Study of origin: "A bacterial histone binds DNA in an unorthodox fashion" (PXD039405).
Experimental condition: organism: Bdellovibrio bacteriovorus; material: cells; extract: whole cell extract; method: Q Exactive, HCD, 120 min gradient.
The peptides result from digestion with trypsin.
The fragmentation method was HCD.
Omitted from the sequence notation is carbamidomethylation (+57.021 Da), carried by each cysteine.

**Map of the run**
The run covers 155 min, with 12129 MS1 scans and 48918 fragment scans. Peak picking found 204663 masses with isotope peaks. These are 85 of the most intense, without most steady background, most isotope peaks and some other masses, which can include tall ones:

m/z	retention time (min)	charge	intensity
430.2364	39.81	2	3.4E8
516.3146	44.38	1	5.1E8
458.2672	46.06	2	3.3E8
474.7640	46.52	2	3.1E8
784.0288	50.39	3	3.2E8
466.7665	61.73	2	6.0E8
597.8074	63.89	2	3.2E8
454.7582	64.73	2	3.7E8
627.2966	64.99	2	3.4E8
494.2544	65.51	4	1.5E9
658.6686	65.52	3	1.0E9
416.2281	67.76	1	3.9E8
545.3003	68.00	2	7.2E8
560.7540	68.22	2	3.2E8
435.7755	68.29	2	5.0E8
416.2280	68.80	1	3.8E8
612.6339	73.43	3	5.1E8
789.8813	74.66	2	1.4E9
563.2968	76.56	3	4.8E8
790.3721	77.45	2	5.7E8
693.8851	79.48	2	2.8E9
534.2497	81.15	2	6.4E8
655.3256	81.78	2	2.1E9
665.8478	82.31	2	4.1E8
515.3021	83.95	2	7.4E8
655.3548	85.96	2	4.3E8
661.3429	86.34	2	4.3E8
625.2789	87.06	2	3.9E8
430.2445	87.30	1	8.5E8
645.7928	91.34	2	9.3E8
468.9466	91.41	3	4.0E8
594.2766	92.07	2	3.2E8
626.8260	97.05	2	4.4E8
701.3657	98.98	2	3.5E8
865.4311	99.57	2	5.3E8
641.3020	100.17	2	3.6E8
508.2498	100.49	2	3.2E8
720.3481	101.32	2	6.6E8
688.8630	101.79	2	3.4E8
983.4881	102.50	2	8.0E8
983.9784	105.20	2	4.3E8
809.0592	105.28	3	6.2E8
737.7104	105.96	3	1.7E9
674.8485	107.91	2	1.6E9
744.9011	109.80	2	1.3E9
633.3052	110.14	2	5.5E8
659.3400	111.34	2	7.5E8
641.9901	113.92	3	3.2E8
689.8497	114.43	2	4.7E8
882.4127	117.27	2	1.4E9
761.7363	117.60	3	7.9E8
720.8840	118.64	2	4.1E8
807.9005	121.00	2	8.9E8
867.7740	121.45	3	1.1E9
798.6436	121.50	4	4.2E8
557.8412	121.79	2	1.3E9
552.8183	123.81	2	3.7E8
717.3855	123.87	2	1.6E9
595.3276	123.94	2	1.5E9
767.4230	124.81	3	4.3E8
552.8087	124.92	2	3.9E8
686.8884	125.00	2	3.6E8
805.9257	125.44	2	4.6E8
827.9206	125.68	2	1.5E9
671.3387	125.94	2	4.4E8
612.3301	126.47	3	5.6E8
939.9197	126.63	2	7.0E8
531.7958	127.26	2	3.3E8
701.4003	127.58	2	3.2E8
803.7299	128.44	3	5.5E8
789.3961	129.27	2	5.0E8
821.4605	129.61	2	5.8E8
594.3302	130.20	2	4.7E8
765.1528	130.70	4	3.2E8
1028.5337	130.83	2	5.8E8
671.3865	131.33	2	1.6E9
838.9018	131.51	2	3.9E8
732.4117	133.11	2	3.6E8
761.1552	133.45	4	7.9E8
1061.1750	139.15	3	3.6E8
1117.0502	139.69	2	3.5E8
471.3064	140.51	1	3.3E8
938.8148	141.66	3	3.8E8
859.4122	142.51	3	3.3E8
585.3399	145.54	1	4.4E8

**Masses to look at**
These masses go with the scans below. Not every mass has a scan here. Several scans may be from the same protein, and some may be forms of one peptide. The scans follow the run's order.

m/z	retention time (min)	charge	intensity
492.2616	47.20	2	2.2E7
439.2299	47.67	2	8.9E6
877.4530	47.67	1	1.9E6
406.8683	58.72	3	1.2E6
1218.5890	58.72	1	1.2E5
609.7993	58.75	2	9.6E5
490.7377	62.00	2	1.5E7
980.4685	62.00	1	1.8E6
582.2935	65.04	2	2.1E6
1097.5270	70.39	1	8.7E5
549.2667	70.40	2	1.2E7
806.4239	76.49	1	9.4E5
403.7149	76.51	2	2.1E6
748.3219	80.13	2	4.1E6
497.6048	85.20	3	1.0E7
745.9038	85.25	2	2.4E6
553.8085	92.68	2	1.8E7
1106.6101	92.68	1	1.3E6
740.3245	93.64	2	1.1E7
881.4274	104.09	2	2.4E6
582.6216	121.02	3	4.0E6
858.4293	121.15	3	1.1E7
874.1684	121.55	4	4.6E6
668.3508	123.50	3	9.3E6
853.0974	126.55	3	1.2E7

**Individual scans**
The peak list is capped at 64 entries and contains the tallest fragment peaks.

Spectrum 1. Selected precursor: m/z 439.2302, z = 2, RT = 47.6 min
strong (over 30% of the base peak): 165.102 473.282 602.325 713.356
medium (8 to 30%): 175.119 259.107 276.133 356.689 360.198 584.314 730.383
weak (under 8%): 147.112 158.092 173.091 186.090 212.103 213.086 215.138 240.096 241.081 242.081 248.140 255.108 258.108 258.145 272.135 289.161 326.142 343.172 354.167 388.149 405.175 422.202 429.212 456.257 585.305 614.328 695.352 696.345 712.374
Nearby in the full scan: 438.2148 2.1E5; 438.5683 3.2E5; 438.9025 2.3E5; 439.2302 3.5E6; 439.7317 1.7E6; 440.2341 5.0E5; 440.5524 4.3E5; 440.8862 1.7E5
Annotation:
* 158.092 = y1-NH3
* 175.119 = y1
* 240.096 = int(QE-H2O)
* 248.140 = a2
* 258.108 = int(QE)
* 259.107 = b2-NH3
* 272.135 = y2-NH3
* 276.133 = b2
* 289.161 = y2
* 343.172 = y3-NH3
* 356.689 = y6-H2O^2+
* 360.198 = y3
* 388.149 = b3-NH3
* 405.175 = b3
* 456.257 = y4-NH3
* 473.282 = y4
* 584.314 = y5-H2O
* 602.325 = y5
* 712.374 = y6-H2O
* 713.356 = y6-NH3
* 730.383 = y6
Putative IDs:
1. FQEIANR, 99%

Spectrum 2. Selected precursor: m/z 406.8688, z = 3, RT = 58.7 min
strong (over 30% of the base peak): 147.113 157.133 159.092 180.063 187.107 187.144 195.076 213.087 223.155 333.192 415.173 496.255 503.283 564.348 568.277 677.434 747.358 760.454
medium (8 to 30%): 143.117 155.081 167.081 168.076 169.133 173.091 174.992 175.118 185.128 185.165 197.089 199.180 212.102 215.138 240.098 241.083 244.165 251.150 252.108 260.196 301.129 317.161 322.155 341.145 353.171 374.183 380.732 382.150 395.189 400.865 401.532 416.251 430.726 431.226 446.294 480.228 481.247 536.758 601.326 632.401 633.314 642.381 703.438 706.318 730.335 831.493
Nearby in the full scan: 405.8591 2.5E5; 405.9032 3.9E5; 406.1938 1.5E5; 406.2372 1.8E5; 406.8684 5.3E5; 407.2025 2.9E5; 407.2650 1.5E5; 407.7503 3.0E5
Annotation:
* 147.113 = y1
* 159.092 = immonium W
* 240.098 = b2-H2O
* 241.083 = b2-NH3
* 317.161 = y4^2+
* 333.192 = y2
* 341.145 = b3-H2O
* 353.171 = b6-H2O^2+
* 374.183 = y5^2+
* 400.865 = precursor-H2O^3+
* 415.173 = int(NHY)
* 430.726 = y6^2+
* 481.247 = y7^2+
* 496.255 = y3
* 536.758 = y8-H2O^2+
* 568.277 = b5-H2O
* 633.314 = y4
* 706.318 = b6-NH3
* 730.335 = y5-NH3
* 747.358 = y5
Putative IDs:
1. QETLNHYWK, 99%

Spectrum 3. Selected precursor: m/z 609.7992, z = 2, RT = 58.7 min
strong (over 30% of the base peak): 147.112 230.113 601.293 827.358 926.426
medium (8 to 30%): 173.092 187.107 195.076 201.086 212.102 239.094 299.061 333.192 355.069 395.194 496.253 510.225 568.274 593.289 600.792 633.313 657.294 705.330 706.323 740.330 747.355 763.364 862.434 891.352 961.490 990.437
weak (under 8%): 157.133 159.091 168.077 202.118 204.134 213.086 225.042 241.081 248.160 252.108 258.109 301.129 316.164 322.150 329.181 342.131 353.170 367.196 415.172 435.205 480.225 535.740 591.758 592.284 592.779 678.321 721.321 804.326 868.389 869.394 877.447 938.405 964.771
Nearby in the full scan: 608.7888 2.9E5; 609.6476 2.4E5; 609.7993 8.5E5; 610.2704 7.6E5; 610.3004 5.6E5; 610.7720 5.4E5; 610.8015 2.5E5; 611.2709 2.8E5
Same neutral mass as scan 2, in a different charge state and at about the same time. The peaks in common include scan 2's y1, y2, y3, y4 and y5.
Annotation:
* 147.112 = y1
* 159.091 = immonium W
* 230.113 = a2
* 241.081 = b2-NH3
* 252.108 = int(NH)
* 258.109 = b2
* 301.129 = int(HY)
* 316.164 = y2-NH3
* 333.192 = y2
* 342.131 = b3-NH3
* 353.170 = b6-H2O^2+
* 415.172 = int(NHY)
* 496.253 = y3
* 568.274 = b5-H2O
* 600.792 = precursor-H2O^2+
* 633.313 = y4
* 705.330 = b6-H2O
* 747.355 = y5
* 868.389 = b7-H2O
* 869.394 = b7-H2O iso1
* 961.490 = y7
Putative IDs:
1. QETLNHYWK, 99%
Apparently also in the isolation window: TQVSM[Oxidation]FDM[Oxidation]TK [z=2] - y2 248.160, b3 329.181, y3 395.194, y4 510.225, y5 657.294, y6 804.326, y7 891.352

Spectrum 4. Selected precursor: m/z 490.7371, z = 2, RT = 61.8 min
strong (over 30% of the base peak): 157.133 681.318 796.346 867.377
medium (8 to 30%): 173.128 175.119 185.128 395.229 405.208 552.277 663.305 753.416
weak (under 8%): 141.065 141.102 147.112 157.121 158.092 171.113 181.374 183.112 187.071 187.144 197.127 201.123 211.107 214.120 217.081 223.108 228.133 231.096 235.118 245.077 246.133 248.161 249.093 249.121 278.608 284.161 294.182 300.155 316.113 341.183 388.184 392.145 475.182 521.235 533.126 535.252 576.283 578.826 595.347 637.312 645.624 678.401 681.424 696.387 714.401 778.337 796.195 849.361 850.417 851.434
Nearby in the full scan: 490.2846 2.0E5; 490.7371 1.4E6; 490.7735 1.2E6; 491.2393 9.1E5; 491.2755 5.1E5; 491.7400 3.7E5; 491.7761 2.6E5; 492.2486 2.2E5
Annotation:
* 157.133 = a2
* 158.092 = y1-NH3
* 175.119 = y1
* 185.128 = b2
* 187.071 = int(AD)
* 217.081 = int(DE-CO)
* 231.096 = int(TE)
* 245.077 = int(DE)
* 249.121 = int(FT)
* 300.155 = b3
* 316.113 = int(ADE)
* 388.184 = y3-NH3
* 392.145 = int(DEF)
* 405.208 = y3
* 535.252 = y4-NH3
* 552.277 = y4
* 663.305 = y5-H2O
* 681.318 = y5
* 778.337 = y6-H2O
* 796.346 = y6
* 867.377 = y7
Putative IDs:
1. IADEFTER, 99%
Apparently also in the isolation window: INGTTVTFK [z=2] - y1 147.112, b2 228.133, y2 294.182, y3 395.229, y5 595.347, y6 696.387, y7 753.416

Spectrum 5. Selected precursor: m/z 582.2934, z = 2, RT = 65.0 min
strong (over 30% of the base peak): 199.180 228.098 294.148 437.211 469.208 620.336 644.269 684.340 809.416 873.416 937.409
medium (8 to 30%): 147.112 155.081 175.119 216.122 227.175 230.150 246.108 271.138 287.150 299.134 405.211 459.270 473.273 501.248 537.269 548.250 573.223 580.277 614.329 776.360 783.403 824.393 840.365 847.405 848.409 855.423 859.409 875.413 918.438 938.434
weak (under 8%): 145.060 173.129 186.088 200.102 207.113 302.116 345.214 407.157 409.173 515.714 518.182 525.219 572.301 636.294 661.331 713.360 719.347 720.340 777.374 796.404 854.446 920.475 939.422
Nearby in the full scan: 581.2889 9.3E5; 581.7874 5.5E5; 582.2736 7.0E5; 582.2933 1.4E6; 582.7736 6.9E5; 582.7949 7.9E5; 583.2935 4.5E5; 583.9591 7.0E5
Annotation:
* 147.112 = y1
* 199.180 = a2
* 227.175 = b2
* 230.150 = y2-CH4SO
* 294.148 = y2
* 302.116 = int(PGM[Oxidation])
* 409.173 = y3
* 437.211 = y8-CH4SO^2+
* 469.208 = y8^2+
* 572.301 = y5-CH4SO
* 636.294 = y5
* 644.269 = int(PGM[Oxidation]NLD)
* 776.360 = y7-CH4SO
* 840.365 = y7
* 873.416 = y8-CH4SO
* 937.409 = y8
Putative IDs:
1. ILPGM[Oxidation]NLDM[Oxidation]K, 99%

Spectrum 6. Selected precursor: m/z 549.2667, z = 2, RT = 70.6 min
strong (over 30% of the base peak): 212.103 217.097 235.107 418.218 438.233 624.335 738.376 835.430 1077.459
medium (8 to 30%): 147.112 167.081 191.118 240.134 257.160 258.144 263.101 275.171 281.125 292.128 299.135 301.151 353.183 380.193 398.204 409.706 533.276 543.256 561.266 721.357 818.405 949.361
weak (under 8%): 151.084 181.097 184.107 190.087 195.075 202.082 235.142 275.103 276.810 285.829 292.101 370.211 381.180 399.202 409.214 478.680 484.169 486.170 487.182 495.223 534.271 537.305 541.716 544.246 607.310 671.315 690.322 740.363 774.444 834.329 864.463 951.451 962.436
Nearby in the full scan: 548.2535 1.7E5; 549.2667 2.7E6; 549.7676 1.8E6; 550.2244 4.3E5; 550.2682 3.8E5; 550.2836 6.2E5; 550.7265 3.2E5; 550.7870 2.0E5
Annotation:
* 147.112 = y1
* 184.107 = int(PN-CO)
* 202.082 = int(NS)
* 212.103 = int(PN)
* 235.107 = a2
* 257.160 = y2-H2O
* 258.144 = y2-NH3
* 263.101 = b2
* 275.171 = y2
* 281.125 = int(PNS-H2O)
* 292.128 = int(YQ)
* 299.135 = int(PNS)
* 301.151 = int(NSV)
* 398.204 = int(PNSV)
* 409.214 = y7-H2O^2+
* 409.706 = y7-NH3^2+
* 418.218 = y7^2+
* 438.233 = y3
* 537.305 = y4
* 561.266 = int(PNSVY)
* 607.310 = y5-NH3
* 624.335 = y5
* 721.357 = y6-NH3
* 738.376 = y6
* 818.405 = y7-NH3
* 835.430 = y7
Putative IDs:
1. FDPNSVYQK, 99%

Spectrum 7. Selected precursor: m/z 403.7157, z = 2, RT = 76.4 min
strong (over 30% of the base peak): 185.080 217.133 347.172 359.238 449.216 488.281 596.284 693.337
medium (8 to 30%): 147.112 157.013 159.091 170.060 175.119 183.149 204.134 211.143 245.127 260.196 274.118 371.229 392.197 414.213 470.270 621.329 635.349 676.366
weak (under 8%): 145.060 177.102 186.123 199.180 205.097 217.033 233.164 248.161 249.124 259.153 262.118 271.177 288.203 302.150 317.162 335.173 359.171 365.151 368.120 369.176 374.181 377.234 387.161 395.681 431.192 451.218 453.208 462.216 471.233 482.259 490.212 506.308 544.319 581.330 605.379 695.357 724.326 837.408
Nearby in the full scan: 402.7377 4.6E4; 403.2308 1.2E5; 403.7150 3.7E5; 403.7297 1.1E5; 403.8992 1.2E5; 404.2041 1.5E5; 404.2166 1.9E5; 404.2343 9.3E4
Annotation:
* 147.112 = y1
* 177.102 = int(FG-CO)
* 183.149 = a2
* 186.123 = y2-H2O
* 204.134 = y2
* 205.097 = int(FG)
* 211.143 = b2
* 217.133 = int(PF-CO)
* 245.127 = int(PF)
* 262.118 = int(FGG)
* 302.150 = int(PFG)
* 317.162 = y3-H2O
* 335.173 = y3
* 347.172 = y7^2+
* 359.171 = int(PFGG)
* 392.197 = y4
* 449.216 = y5
* 490.212 = int(PFGGM)
* 596.284 = y6
* 693.337 = y7
Putative IDs:
1. LPFGGMGK, 99%

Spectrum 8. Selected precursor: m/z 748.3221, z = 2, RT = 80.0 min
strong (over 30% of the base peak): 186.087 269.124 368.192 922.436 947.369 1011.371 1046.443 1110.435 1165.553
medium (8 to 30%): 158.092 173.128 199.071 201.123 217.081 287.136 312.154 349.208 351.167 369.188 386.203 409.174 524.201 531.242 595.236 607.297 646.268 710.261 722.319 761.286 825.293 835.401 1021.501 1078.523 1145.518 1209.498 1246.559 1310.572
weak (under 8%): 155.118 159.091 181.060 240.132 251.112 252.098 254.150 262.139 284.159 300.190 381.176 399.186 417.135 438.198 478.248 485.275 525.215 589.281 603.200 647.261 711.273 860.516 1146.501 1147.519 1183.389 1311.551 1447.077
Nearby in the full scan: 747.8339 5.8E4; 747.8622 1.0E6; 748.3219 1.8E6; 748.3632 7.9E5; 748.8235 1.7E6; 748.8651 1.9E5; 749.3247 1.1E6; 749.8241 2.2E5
Annotation:
* 158.092 = a2
* 159.091 = immonium W
* 173.128 = int(TV-CO)
* 186.087 = b2
* 201.123 = int(TV)
* 262.139 = y2
* 269.124 = b3-H2O
* 287.136 = b3
* 300.190 = int(TVV)
* 368.192 = b4-H2O
* 386.203 = b4
* 409.174 = y3
* 485.275 = b5
* 524.201 = y4
* 531.242 = y5-CH4SO
* 595.236 = y5
* 646.268 = y6-CH4SO
* 647.261 = y11-NH3^2+
* 710.261 = y6
* 825.293 = y7
* 947.369 = y8-CH4SO
* 1011.371 = y8
* 1046.443 = y9-CH4SO
* 1110.435 = y9
* 1209.498 = y10
* 1246.559 = y11-CH4SO
* 1310.572 = y11
Putative IDs:
1. NATVVWDDADM[Oxidation]DK, 99%
Apparently also in the isolation window: ESISGVSLDEETTK [z=2] - b2 217.081, y3 349.208, y4 478.248, y6 722.319, y7 835.401, y8 922.436, y9 1021.501, y10 1078.523, y11 1165.553

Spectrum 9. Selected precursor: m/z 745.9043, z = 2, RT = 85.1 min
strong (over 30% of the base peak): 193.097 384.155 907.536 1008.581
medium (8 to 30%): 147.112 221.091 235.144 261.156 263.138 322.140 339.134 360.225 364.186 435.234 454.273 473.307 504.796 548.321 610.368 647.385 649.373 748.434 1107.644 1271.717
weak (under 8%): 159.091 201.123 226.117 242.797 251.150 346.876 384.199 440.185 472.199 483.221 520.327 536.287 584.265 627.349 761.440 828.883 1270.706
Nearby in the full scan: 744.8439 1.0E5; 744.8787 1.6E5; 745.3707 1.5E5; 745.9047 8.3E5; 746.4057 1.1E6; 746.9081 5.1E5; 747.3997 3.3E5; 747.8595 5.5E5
Annotation:
* 147.112 = y1
* 193.097 = a2
* 201.123 = int(VT)
* 221.091 = b2
* 235.144 = int(YV-CO)
* 251.150 = int(IH)
* 261.156 = y2
* 263.138 = int(YV)
* 360.225 = y3
* 364.186 = int(YVT)
* 384.155 = b3
* 435.234 = int(PSIH)
* 454.273 = y8^2+
* 473.307 = y4
* 483.221 = b4
* 504.796 = y9^2+
* 548.321 = int(PSIHL)
* 584.265 = b5
* 610.368 = y5
* 627.349 = y11-NH3^2+
* 647.385 = int(PSIHLV)
* 907.536 = y8
* 1008.581 = y9
* 1107.644 = y10
* 1270.706 = y11
Putative IDs:
1. GYYVTPSIHLVNK, 99%

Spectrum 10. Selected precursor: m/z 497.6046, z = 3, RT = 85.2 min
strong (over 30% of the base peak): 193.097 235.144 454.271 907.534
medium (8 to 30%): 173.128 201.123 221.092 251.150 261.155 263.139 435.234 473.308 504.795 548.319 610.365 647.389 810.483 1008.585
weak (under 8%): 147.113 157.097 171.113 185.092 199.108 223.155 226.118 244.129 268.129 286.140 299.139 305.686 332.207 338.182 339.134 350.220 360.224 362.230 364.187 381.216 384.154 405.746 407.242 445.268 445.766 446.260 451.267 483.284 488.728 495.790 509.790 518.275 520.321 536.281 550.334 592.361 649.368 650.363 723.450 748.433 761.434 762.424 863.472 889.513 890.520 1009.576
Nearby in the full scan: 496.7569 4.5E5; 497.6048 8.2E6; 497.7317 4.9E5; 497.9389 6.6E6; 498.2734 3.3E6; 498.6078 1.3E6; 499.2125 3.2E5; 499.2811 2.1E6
Same neutral mass as scan 9, in a different charge state and at about the same time. The peaks in common include scan 9's y2, y3, y4, y5, y8, y8^2+, y9 and y9^2+.
Annotation:
* 147.113 = y1
* 157.097 = int(PS-CO)
* 171.113 = int(TP-CO)
* 173.128 = int(VT-CO)
* 185.092 = int(PS)
* 193.097 = a2
* 199.108 = int(TP)
* 201.123 = int(VT)
* 221.092 = b2
* 223.155 = int(IH-CO)
* 235.144 = int(YV-CO)
* 244.129 = y2-NH3
* 251.150 = int(IH)
* 261.155 = y2
* 263.139 = int(YV)
* 268.129 = int(TPS-H2O)
* 286.140 = int(TPS)
* 305.686 = y5^2+
* 338.182 = int(SIH)
* 350.220 = int(HLV)
* 360.224 = y3
* 362.230 = y6^2+
* 364.187 = int(YVT)
* 384.154 = b3
* 405.746 = y7^2+
* 435.234 = int(PSIH)
* 445.268 = y8-H2O^2+
* 445.766 = y8-H2O^2+ iso1
* 451.267 = int(SIHL)
* 454.271 = y8^2+
* 473.308 = y4
* 495.790 = y9-H2O^2+
* 504.795 = y9^2+
* 548.319 = int(PSIHL)
* 610.365 = y5
* 647.389 = int(PSIHLV)
* 723.450 = y6
* 810.483 = y7
* 907.534 = y8
* 1008.585 = y9
Putative IDs:
1. GYYVTPSIHLVNK, 99%

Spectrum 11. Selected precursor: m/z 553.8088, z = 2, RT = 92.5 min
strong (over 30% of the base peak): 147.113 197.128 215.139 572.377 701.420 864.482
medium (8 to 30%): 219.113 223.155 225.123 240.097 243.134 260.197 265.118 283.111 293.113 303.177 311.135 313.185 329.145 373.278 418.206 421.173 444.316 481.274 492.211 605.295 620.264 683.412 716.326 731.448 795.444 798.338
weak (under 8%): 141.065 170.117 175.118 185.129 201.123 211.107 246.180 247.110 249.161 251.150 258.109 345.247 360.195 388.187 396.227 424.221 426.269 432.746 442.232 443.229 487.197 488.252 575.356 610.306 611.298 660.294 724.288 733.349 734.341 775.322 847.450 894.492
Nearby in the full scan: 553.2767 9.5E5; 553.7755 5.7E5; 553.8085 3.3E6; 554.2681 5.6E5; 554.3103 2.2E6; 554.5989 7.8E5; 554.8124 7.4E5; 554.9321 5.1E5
Annotation:
* 147.113 = y1
* 185.129 = int(AL)
* 215.139 = a2
* 225.123 = b2-H2O
* 240.097 = int(EQ-H2O)
* 243.134 = b2
* 258.109 = int(EQ)
* 260.197 = y2
* 265.118 = int(YE-CO)
* 293.113 = int(YE)
* 311.135 = int(EQA-H2O)
* 313.185 = int(QAL)
* 329.145 = int(EQA)
* 373.278 = y3
* 388.187 = b3-H2O
* 421.173 = int(YEQ)
* 426.269 = int(QALL)
* 432.746 = y7^2+
* 442.232 = int(EQAL)
* 444.316 = y4
* 492.211 = int(YEQA)
* 572.377 = y5
* 683.412 = y6-H2O
* 701.420 = y6
* 716.326 = b6-H2O
* 734.341 = b6
* 847.450 = y7-NH3
* 864.482 = y7
Putative IDs:
1. ELYEQALLK, 99%
Apparently also in the isolation window: EGHYEISLLSDDGAR [z=3] - y1 175.118, y3 303.177, y4 418.206, b4 487.197, y6 620.264, y7 733.349

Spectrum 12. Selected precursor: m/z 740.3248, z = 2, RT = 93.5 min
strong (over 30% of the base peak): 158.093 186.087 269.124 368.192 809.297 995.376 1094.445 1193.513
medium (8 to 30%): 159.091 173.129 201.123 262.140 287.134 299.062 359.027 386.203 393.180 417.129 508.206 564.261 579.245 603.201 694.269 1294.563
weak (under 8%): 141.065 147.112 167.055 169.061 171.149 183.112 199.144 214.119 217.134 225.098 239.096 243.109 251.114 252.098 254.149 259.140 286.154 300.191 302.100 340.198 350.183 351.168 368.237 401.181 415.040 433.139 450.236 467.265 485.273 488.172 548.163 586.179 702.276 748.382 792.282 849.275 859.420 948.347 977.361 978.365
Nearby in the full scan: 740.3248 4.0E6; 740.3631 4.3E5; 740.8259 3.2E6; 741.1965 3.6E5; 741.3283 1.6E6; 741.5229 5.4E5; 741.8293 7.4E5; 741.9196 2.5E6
Against scan 8, this peptide measures about 15.99 Da lighter. Shared peaks include scan 8's b2, b3, b4, b5 and y2. Moved by the same mass: scan 8's y3 to 393.180, y4 to 508.206, y5 to 579.245, y6 to 694.269, y7 to 809.297.
Annotation:
* 147.112 = y1
* 158.093 = a2
* 159.091 = immonium W
* 169.061 = b2-NH3
* 171.149 = int(VV-CO)
* 173.129 = int(TV-CO)
* 183.112 = int(TV-H2O)
* 186.087 = b2
* 199.144 = int(VV)
* 201.123 = int(TV)
* 259.140 = a3
* 262.140 = y2
* 269.124 = b3-H2O
* 286.154 = int(VW)
* 287.134 = b3
* 300.191 = int(TVV)
* 302.100 = int(DDA)
* 368.192 = b4-H2O
* 386.203 = b4
* 393.180 = y3
* 401.181 = int(VWD)
* 433.139 = int(DADM)
* 467.265 = b5-H2O
* 485.273 = b5
* 508.206 = y4
* 579.245 = y5
* 694.269 = y6
* 809.297 = y7
* 977.361 = y8-H2O
* 995.376 = y8
* 1094.445 = y9
* 1193.513 = y10
* 1294.563 = y11
Putative IDs:
1. NATVVWDDADMDK, 99%

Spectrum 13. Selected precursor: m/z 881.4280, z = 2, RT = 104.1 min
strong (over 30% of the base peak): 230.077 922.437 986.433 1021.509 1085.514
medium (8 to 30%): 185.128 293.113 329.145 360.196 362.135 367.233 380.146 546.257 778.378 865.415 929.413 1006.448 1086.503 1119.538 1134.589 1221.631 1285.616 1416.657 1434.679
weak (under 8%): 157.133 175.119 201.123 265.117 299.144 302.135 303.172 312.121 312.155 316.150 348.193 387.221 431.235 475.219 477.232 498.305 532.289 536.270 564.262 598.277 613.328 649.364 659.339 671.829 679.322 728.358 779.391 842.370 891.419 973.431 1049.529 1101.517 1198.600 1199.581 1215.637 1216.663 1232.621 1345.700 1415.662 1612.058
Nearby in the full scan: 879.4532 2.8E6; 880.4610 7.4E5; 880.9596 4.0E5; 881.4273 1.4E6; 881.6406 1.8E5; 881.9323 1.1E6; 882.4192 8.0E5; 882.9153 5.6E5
Annotation:
* 157.133 = a2
* 175.119 = y1
* 185.128 = b2
* 303.172 = y2
* 348.193 = b3
* 360.196 = y3
* 362.135 = int(YES-H2O)
* 380.146 = int(YES)
* 431.235 = y4
* 477.232 = b4
* 532.289 = y5
* 536.270 = a5
* 546.257 = b5-H2O
* 564.262 = b5
* 659.339 = b6-H2O
* 679.322 = y6
* 778.378 = y7-CH4SO
* 842.370 = y7
* 865.415 = y8-CH4SO
* 922.437 = y9-CH4SO
* 929.413 = y8
* 986.433 = y9
* 1021.509 = y10-CH4SO
* 1085.514 = y10
* 1134.589 = y11-CH4SO
* 1198.600 = y11
* 1285.616 = y12
Putative IDs:
1. AIYESLVGSYM[Oxidation]TAGQR, 99%

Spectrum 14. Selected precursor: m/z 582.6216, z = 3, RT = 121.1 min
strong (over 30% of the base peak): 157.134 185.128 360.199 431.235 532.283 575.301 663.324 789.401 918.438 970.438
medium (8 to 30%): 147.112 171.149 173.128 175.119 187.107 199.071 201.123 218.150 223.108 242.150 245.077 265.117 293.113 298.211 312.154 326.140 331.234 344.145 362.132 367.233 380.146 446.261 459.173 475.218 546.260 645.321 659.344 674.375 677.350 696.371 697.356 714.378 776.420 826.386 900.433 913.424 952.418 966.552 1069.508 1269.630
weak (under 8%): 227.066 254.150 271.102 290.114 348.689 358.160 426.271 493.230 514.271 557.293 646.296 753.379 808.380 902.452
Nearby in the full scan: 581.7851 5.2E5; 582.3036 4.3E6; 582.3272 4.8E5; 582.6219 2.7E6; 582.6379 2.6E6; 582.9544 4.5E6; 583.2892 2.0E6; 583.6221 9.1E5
Against scan 13, this peptide measures about 16.00 Da lighter. The peaks in common include scan 13's b2, y1, y3, y4 and y5. Shifted by that mass: that scan's y6 to 663.324, y7 to 826.386, y8 to 913.424, y9 to 970.438, y10 to 1069.508.
Annotation:
* 157.134 = a2
* 173.128 = int(SL-CO)
* 175.119 = y1
* 185.128 = b2
* 201.123 = int(SL)
* 265.117 = int(YE-CO)
* 293.113 = int(YE)
* 360.199 = y3
* 362.132 = int(YES-H2O)
* 380.146 = int(YES)
* 431.235 = y4
* 493.230 = int(IYES)
* 514.271 = y5-H2O
* 532.283 = y5
* 546.260 = b5-H2O
* 646.296 = y6-NH3
* 659.344 = b6-H2O
* 663.324 = y6
* 677.350 = b6
* 776.420 = b7
* 808.380 = y7-H2O
* 826.386 = y7
* 913.424 = y8
* 970.438 = y9
* 1069.508 = y10
* 1269.630 = y12
Putative IDs:
1. AIYESLVGSYMTAGQR, 99%

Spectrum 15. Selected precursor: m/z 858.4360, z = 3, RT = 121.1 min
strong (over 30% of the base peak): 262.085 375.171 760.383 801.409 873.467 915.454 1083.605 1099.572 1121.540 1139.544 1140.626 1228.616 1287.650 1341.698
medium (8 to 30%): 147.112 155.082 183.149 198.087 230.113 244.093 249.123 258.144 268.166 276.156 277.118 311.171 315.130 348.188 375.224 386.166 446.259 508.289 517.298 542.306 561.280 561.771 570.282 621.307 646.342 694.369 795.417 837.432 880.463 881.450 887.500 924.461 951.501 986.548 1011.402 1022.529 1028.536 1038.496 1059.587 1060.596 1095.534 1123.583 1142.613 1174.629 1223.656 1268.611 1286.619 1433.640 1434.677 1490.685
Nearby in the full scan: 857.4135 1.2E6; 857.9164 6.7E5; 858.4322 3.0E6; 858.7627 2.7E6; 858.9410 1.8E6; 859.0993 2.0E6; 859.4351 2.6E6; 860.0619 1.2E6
Annotation:
* 147.112 = y1
* 155.082 = int(GP)
* 244.093 = int(EN)
* 249.123 = int(TF)
* 258.144 = y2-H2O
* 268.166 = int(GPL)
* 276.156 = y2
* 315.130 = int(NEA)
* 375.224 = y3
* 386.166 = int(NEAA)
* 446.259 = y4
* 508.289 = b5
* 517.298 = y5
* 542.306 = y10^2+
* 561.280 = b10-H2O^2+
* 561.771 = b10-NH3^2+
* 570.282 = b10^2+
* 646.342 = y6
* 694.369 = b6
* 760.383 = y7
* 795.417 = b7
* 873.467 = y8
* 924.461 = b8
* 986.548 = y9
* 1038.496 = b9
* 1083.605 = y10
* 1121.540 = b10-H2O
* 1123.583 = y11-NH3
* 1139.544 = b10
* 1140.626 = y11
* 1223.656 = y12-CH4SO
* 1268.611 = b11-H2O
* 1286.619 = b11
* 1287.650 = y12
* 1433.640 = b12
* 1490.685 = b13
Putative IDs:
1. LSIGHWTENTFM[Oxidation]GPLINEAAVEK, 90%

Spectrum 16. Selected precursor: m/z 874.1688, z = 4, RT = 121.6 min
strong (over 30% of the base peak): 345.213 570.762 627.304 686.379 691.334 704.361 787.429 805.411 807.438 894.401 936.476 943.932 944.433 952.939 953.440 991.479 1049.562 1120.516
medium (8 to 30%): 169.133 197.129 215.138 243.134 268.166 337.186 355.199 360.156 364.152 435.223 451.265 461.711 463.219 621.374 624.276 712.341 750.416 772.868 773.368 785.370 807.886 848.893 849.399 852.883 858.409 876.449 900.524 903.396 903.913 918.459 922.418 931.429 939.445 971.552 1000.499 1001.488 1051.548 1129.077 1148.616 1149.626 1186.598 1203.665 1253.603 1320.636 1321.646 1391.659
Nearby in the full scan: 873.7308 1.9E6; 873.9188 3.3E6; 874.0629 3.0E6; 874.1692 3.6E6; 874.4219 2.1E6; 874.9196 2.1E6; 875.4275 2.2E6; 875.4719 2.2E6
Annotation:
* 169.133 = int(VP-CO)
* 197.129 = int(VP)
* 215.138 = int(LE-CO)
* 243.134 = int(LE)
* 268.166 = int(PVA)
* 345.213 = y3
* 355.199 = int(PVAS)
* 360.156 = int(PFD)
* 461.711 = b9^2+
* 570.762 = b11^2+
* 627.304 = b12^2+
* 691.334 = b13^2+
* 704.361 = y6
* 772.868 = b14^2+
* 773.368 = b14^2+ iso1
* 805.411 = y7
* 852.883 = b15^2+
* 876.449 = y8
* 894.401 = b16-H2O^2+
* 903.396 = b16^2+
* 922.418 = b9
* 943.932 = b17-H2O^2+
* 944.433 = b17-NH3^2+
* 952.939 = b17^2+
* 953.440 = b17^2+ iso1
* 991.479 = y9
* 1120.516 = y10
* 1253.603 = b12
* 1320.636 = y12
* 1321.646 = y12 iso1
* 1391.659 = y13
Putative IDs:
1. SGNDRPSAHFAIQYCTVPVASLEDATPFDPTK isolated at M+2, 99%

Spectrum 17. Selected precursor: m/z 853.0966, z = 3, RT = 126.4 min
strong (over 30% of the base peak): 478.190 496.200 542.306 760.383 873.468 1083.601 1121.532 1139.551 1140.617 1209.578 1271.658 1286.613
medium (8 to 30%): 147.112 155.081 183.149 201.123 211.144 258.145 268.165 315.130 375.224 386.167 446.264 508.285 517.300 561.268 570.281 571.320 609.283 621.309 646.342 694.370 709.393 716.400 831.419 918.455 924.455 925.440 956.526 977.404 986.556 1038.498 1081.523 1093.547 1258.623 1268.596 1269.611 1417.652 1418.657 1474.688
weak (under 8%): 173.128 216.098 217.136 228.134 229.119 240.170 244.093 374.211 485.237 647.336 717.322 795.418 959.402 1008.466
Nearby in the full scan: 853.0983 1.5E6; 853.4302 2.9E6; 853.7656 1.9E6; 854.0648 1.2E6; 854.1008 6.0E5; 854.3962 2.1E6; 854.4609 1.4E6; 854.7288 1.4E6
Against scan 15, this peptide measures about 16.02 Da lighter. Shared peaks include scan 15's y5, y6, y7, y8, y9, y10, y10^2+ and y11. Shifted by that mass: scan 15's b12 to 1417.652, b13 to 1474.688, y12 to 1271.658.
Annotation:
* 147.112 = y1
* 155.081 = int(GP)
* 173.128 = a2
* 183.149 = int(PL-CO)
* 201.123 = b2
* 211.144 = int(PL)
* 216.098 = int(NT)
* 228.134 = int(IN)
* 229.119 = int(VE)
* 244.093 = int(EN)
* 258.145 = y2-H2O
* 268.165 = int(GPL)
* 315.130 = int(NEA)
* 375.224 = y3
* 386.167 = int(NEAA)
* 446.264 = y4
* 508.285 = b5
* 517.300 = y5
* 542.306 = y10^2+
* 561.268 = b10-H2O^2+
* 570.281 = b10^2+
* 646.342 = y6
* 694.370 = b6
* 760.383 = y7
* 795.418 = b7
* 873.468 = y8
* 924.455 = b8
* 986.556 = y9
* 1038.498 = b9
* 1083.601 = y10
* 1121.532 = b10-H2O
* 1139.551 = b10
* 1140.617 = y11
* 1258.623 = a11
* 1268.596 = b11-H2O
* 1269.611 = b11-NH3
* 1271.658 = y12
* 1286.613 = b11
* 1417.652 = b12
* 1474.688 = b13
Putative IDs:
1. LSIGHWTENTFMGPLINEAAVEK, 99%

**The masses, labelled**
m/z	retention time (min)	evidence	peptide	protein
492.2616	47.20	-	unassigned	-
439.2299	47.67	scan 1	FQEIANR	astD
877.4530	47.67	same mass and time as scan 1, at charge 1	FQEIANR	astD
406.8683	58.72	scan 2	QETLNHYWK	astD
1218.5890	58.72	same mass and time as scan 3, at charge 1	QETLNHYWK	astD
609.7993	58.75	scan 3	QETLNHYWK	astD
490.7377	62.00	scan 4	IADEFTER	astD
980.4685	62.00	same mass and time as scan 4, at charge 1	IADEFTER	astD
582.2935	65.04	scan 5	ILPGM[Oxidation]NLDM[Oxidation]K	astD
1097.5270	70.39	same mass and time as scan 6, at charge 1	FDPNSVYQK	astD
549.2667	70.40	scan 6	FDPNSVYQK	astD
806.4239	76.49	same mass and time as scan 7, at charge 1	LPFGGMGK	astD
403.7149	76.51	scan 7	LPFGGMGK	astD
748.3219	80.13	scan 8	NATVVWDDADM[Oxidation]DK	astD
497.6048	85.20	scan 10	GYYVTPSIHLVNK	astD
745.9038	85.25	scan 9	GYYVTPSIHLVNK	astD
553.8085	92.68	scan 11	ELYEQALLK	astD
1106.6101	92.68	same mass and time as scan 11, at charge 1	ELYEQALLK	astD
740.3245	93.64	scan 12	NATVVWDDADMDK	astD
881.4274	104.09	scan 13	AIYESLVGSYM[Oxidation]TAGQR	astD
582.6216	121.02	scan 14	AIYESLVGSYMTAGQR	astD
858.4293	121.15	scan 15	LSIGHWTENTFM[Oxidation]GPLINEAAVEK	astD
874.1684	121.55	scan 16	SGNDRPSAHFAIQYCTVPVASLEDATPFDPTK isolated at M+2	astD
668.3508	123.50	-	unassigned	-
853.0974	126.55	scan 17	LSIGHWTENTFMGPLINEAAVEK	astD

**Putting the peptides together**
- Scans 1, 2, 3, 4, 5, 6, 7, 8, 9, 10, 11, 12, 13, 14, 15, 16 and 17: 12 peptides of Succinylglutamic semialdehyde dehydrogenase (astD, Q6MRF6). These scans cover residues 244-252, 262-290, 303-310, 318-340, 344-350, 368-389, 429-437 and 456-505 of its 505 residues.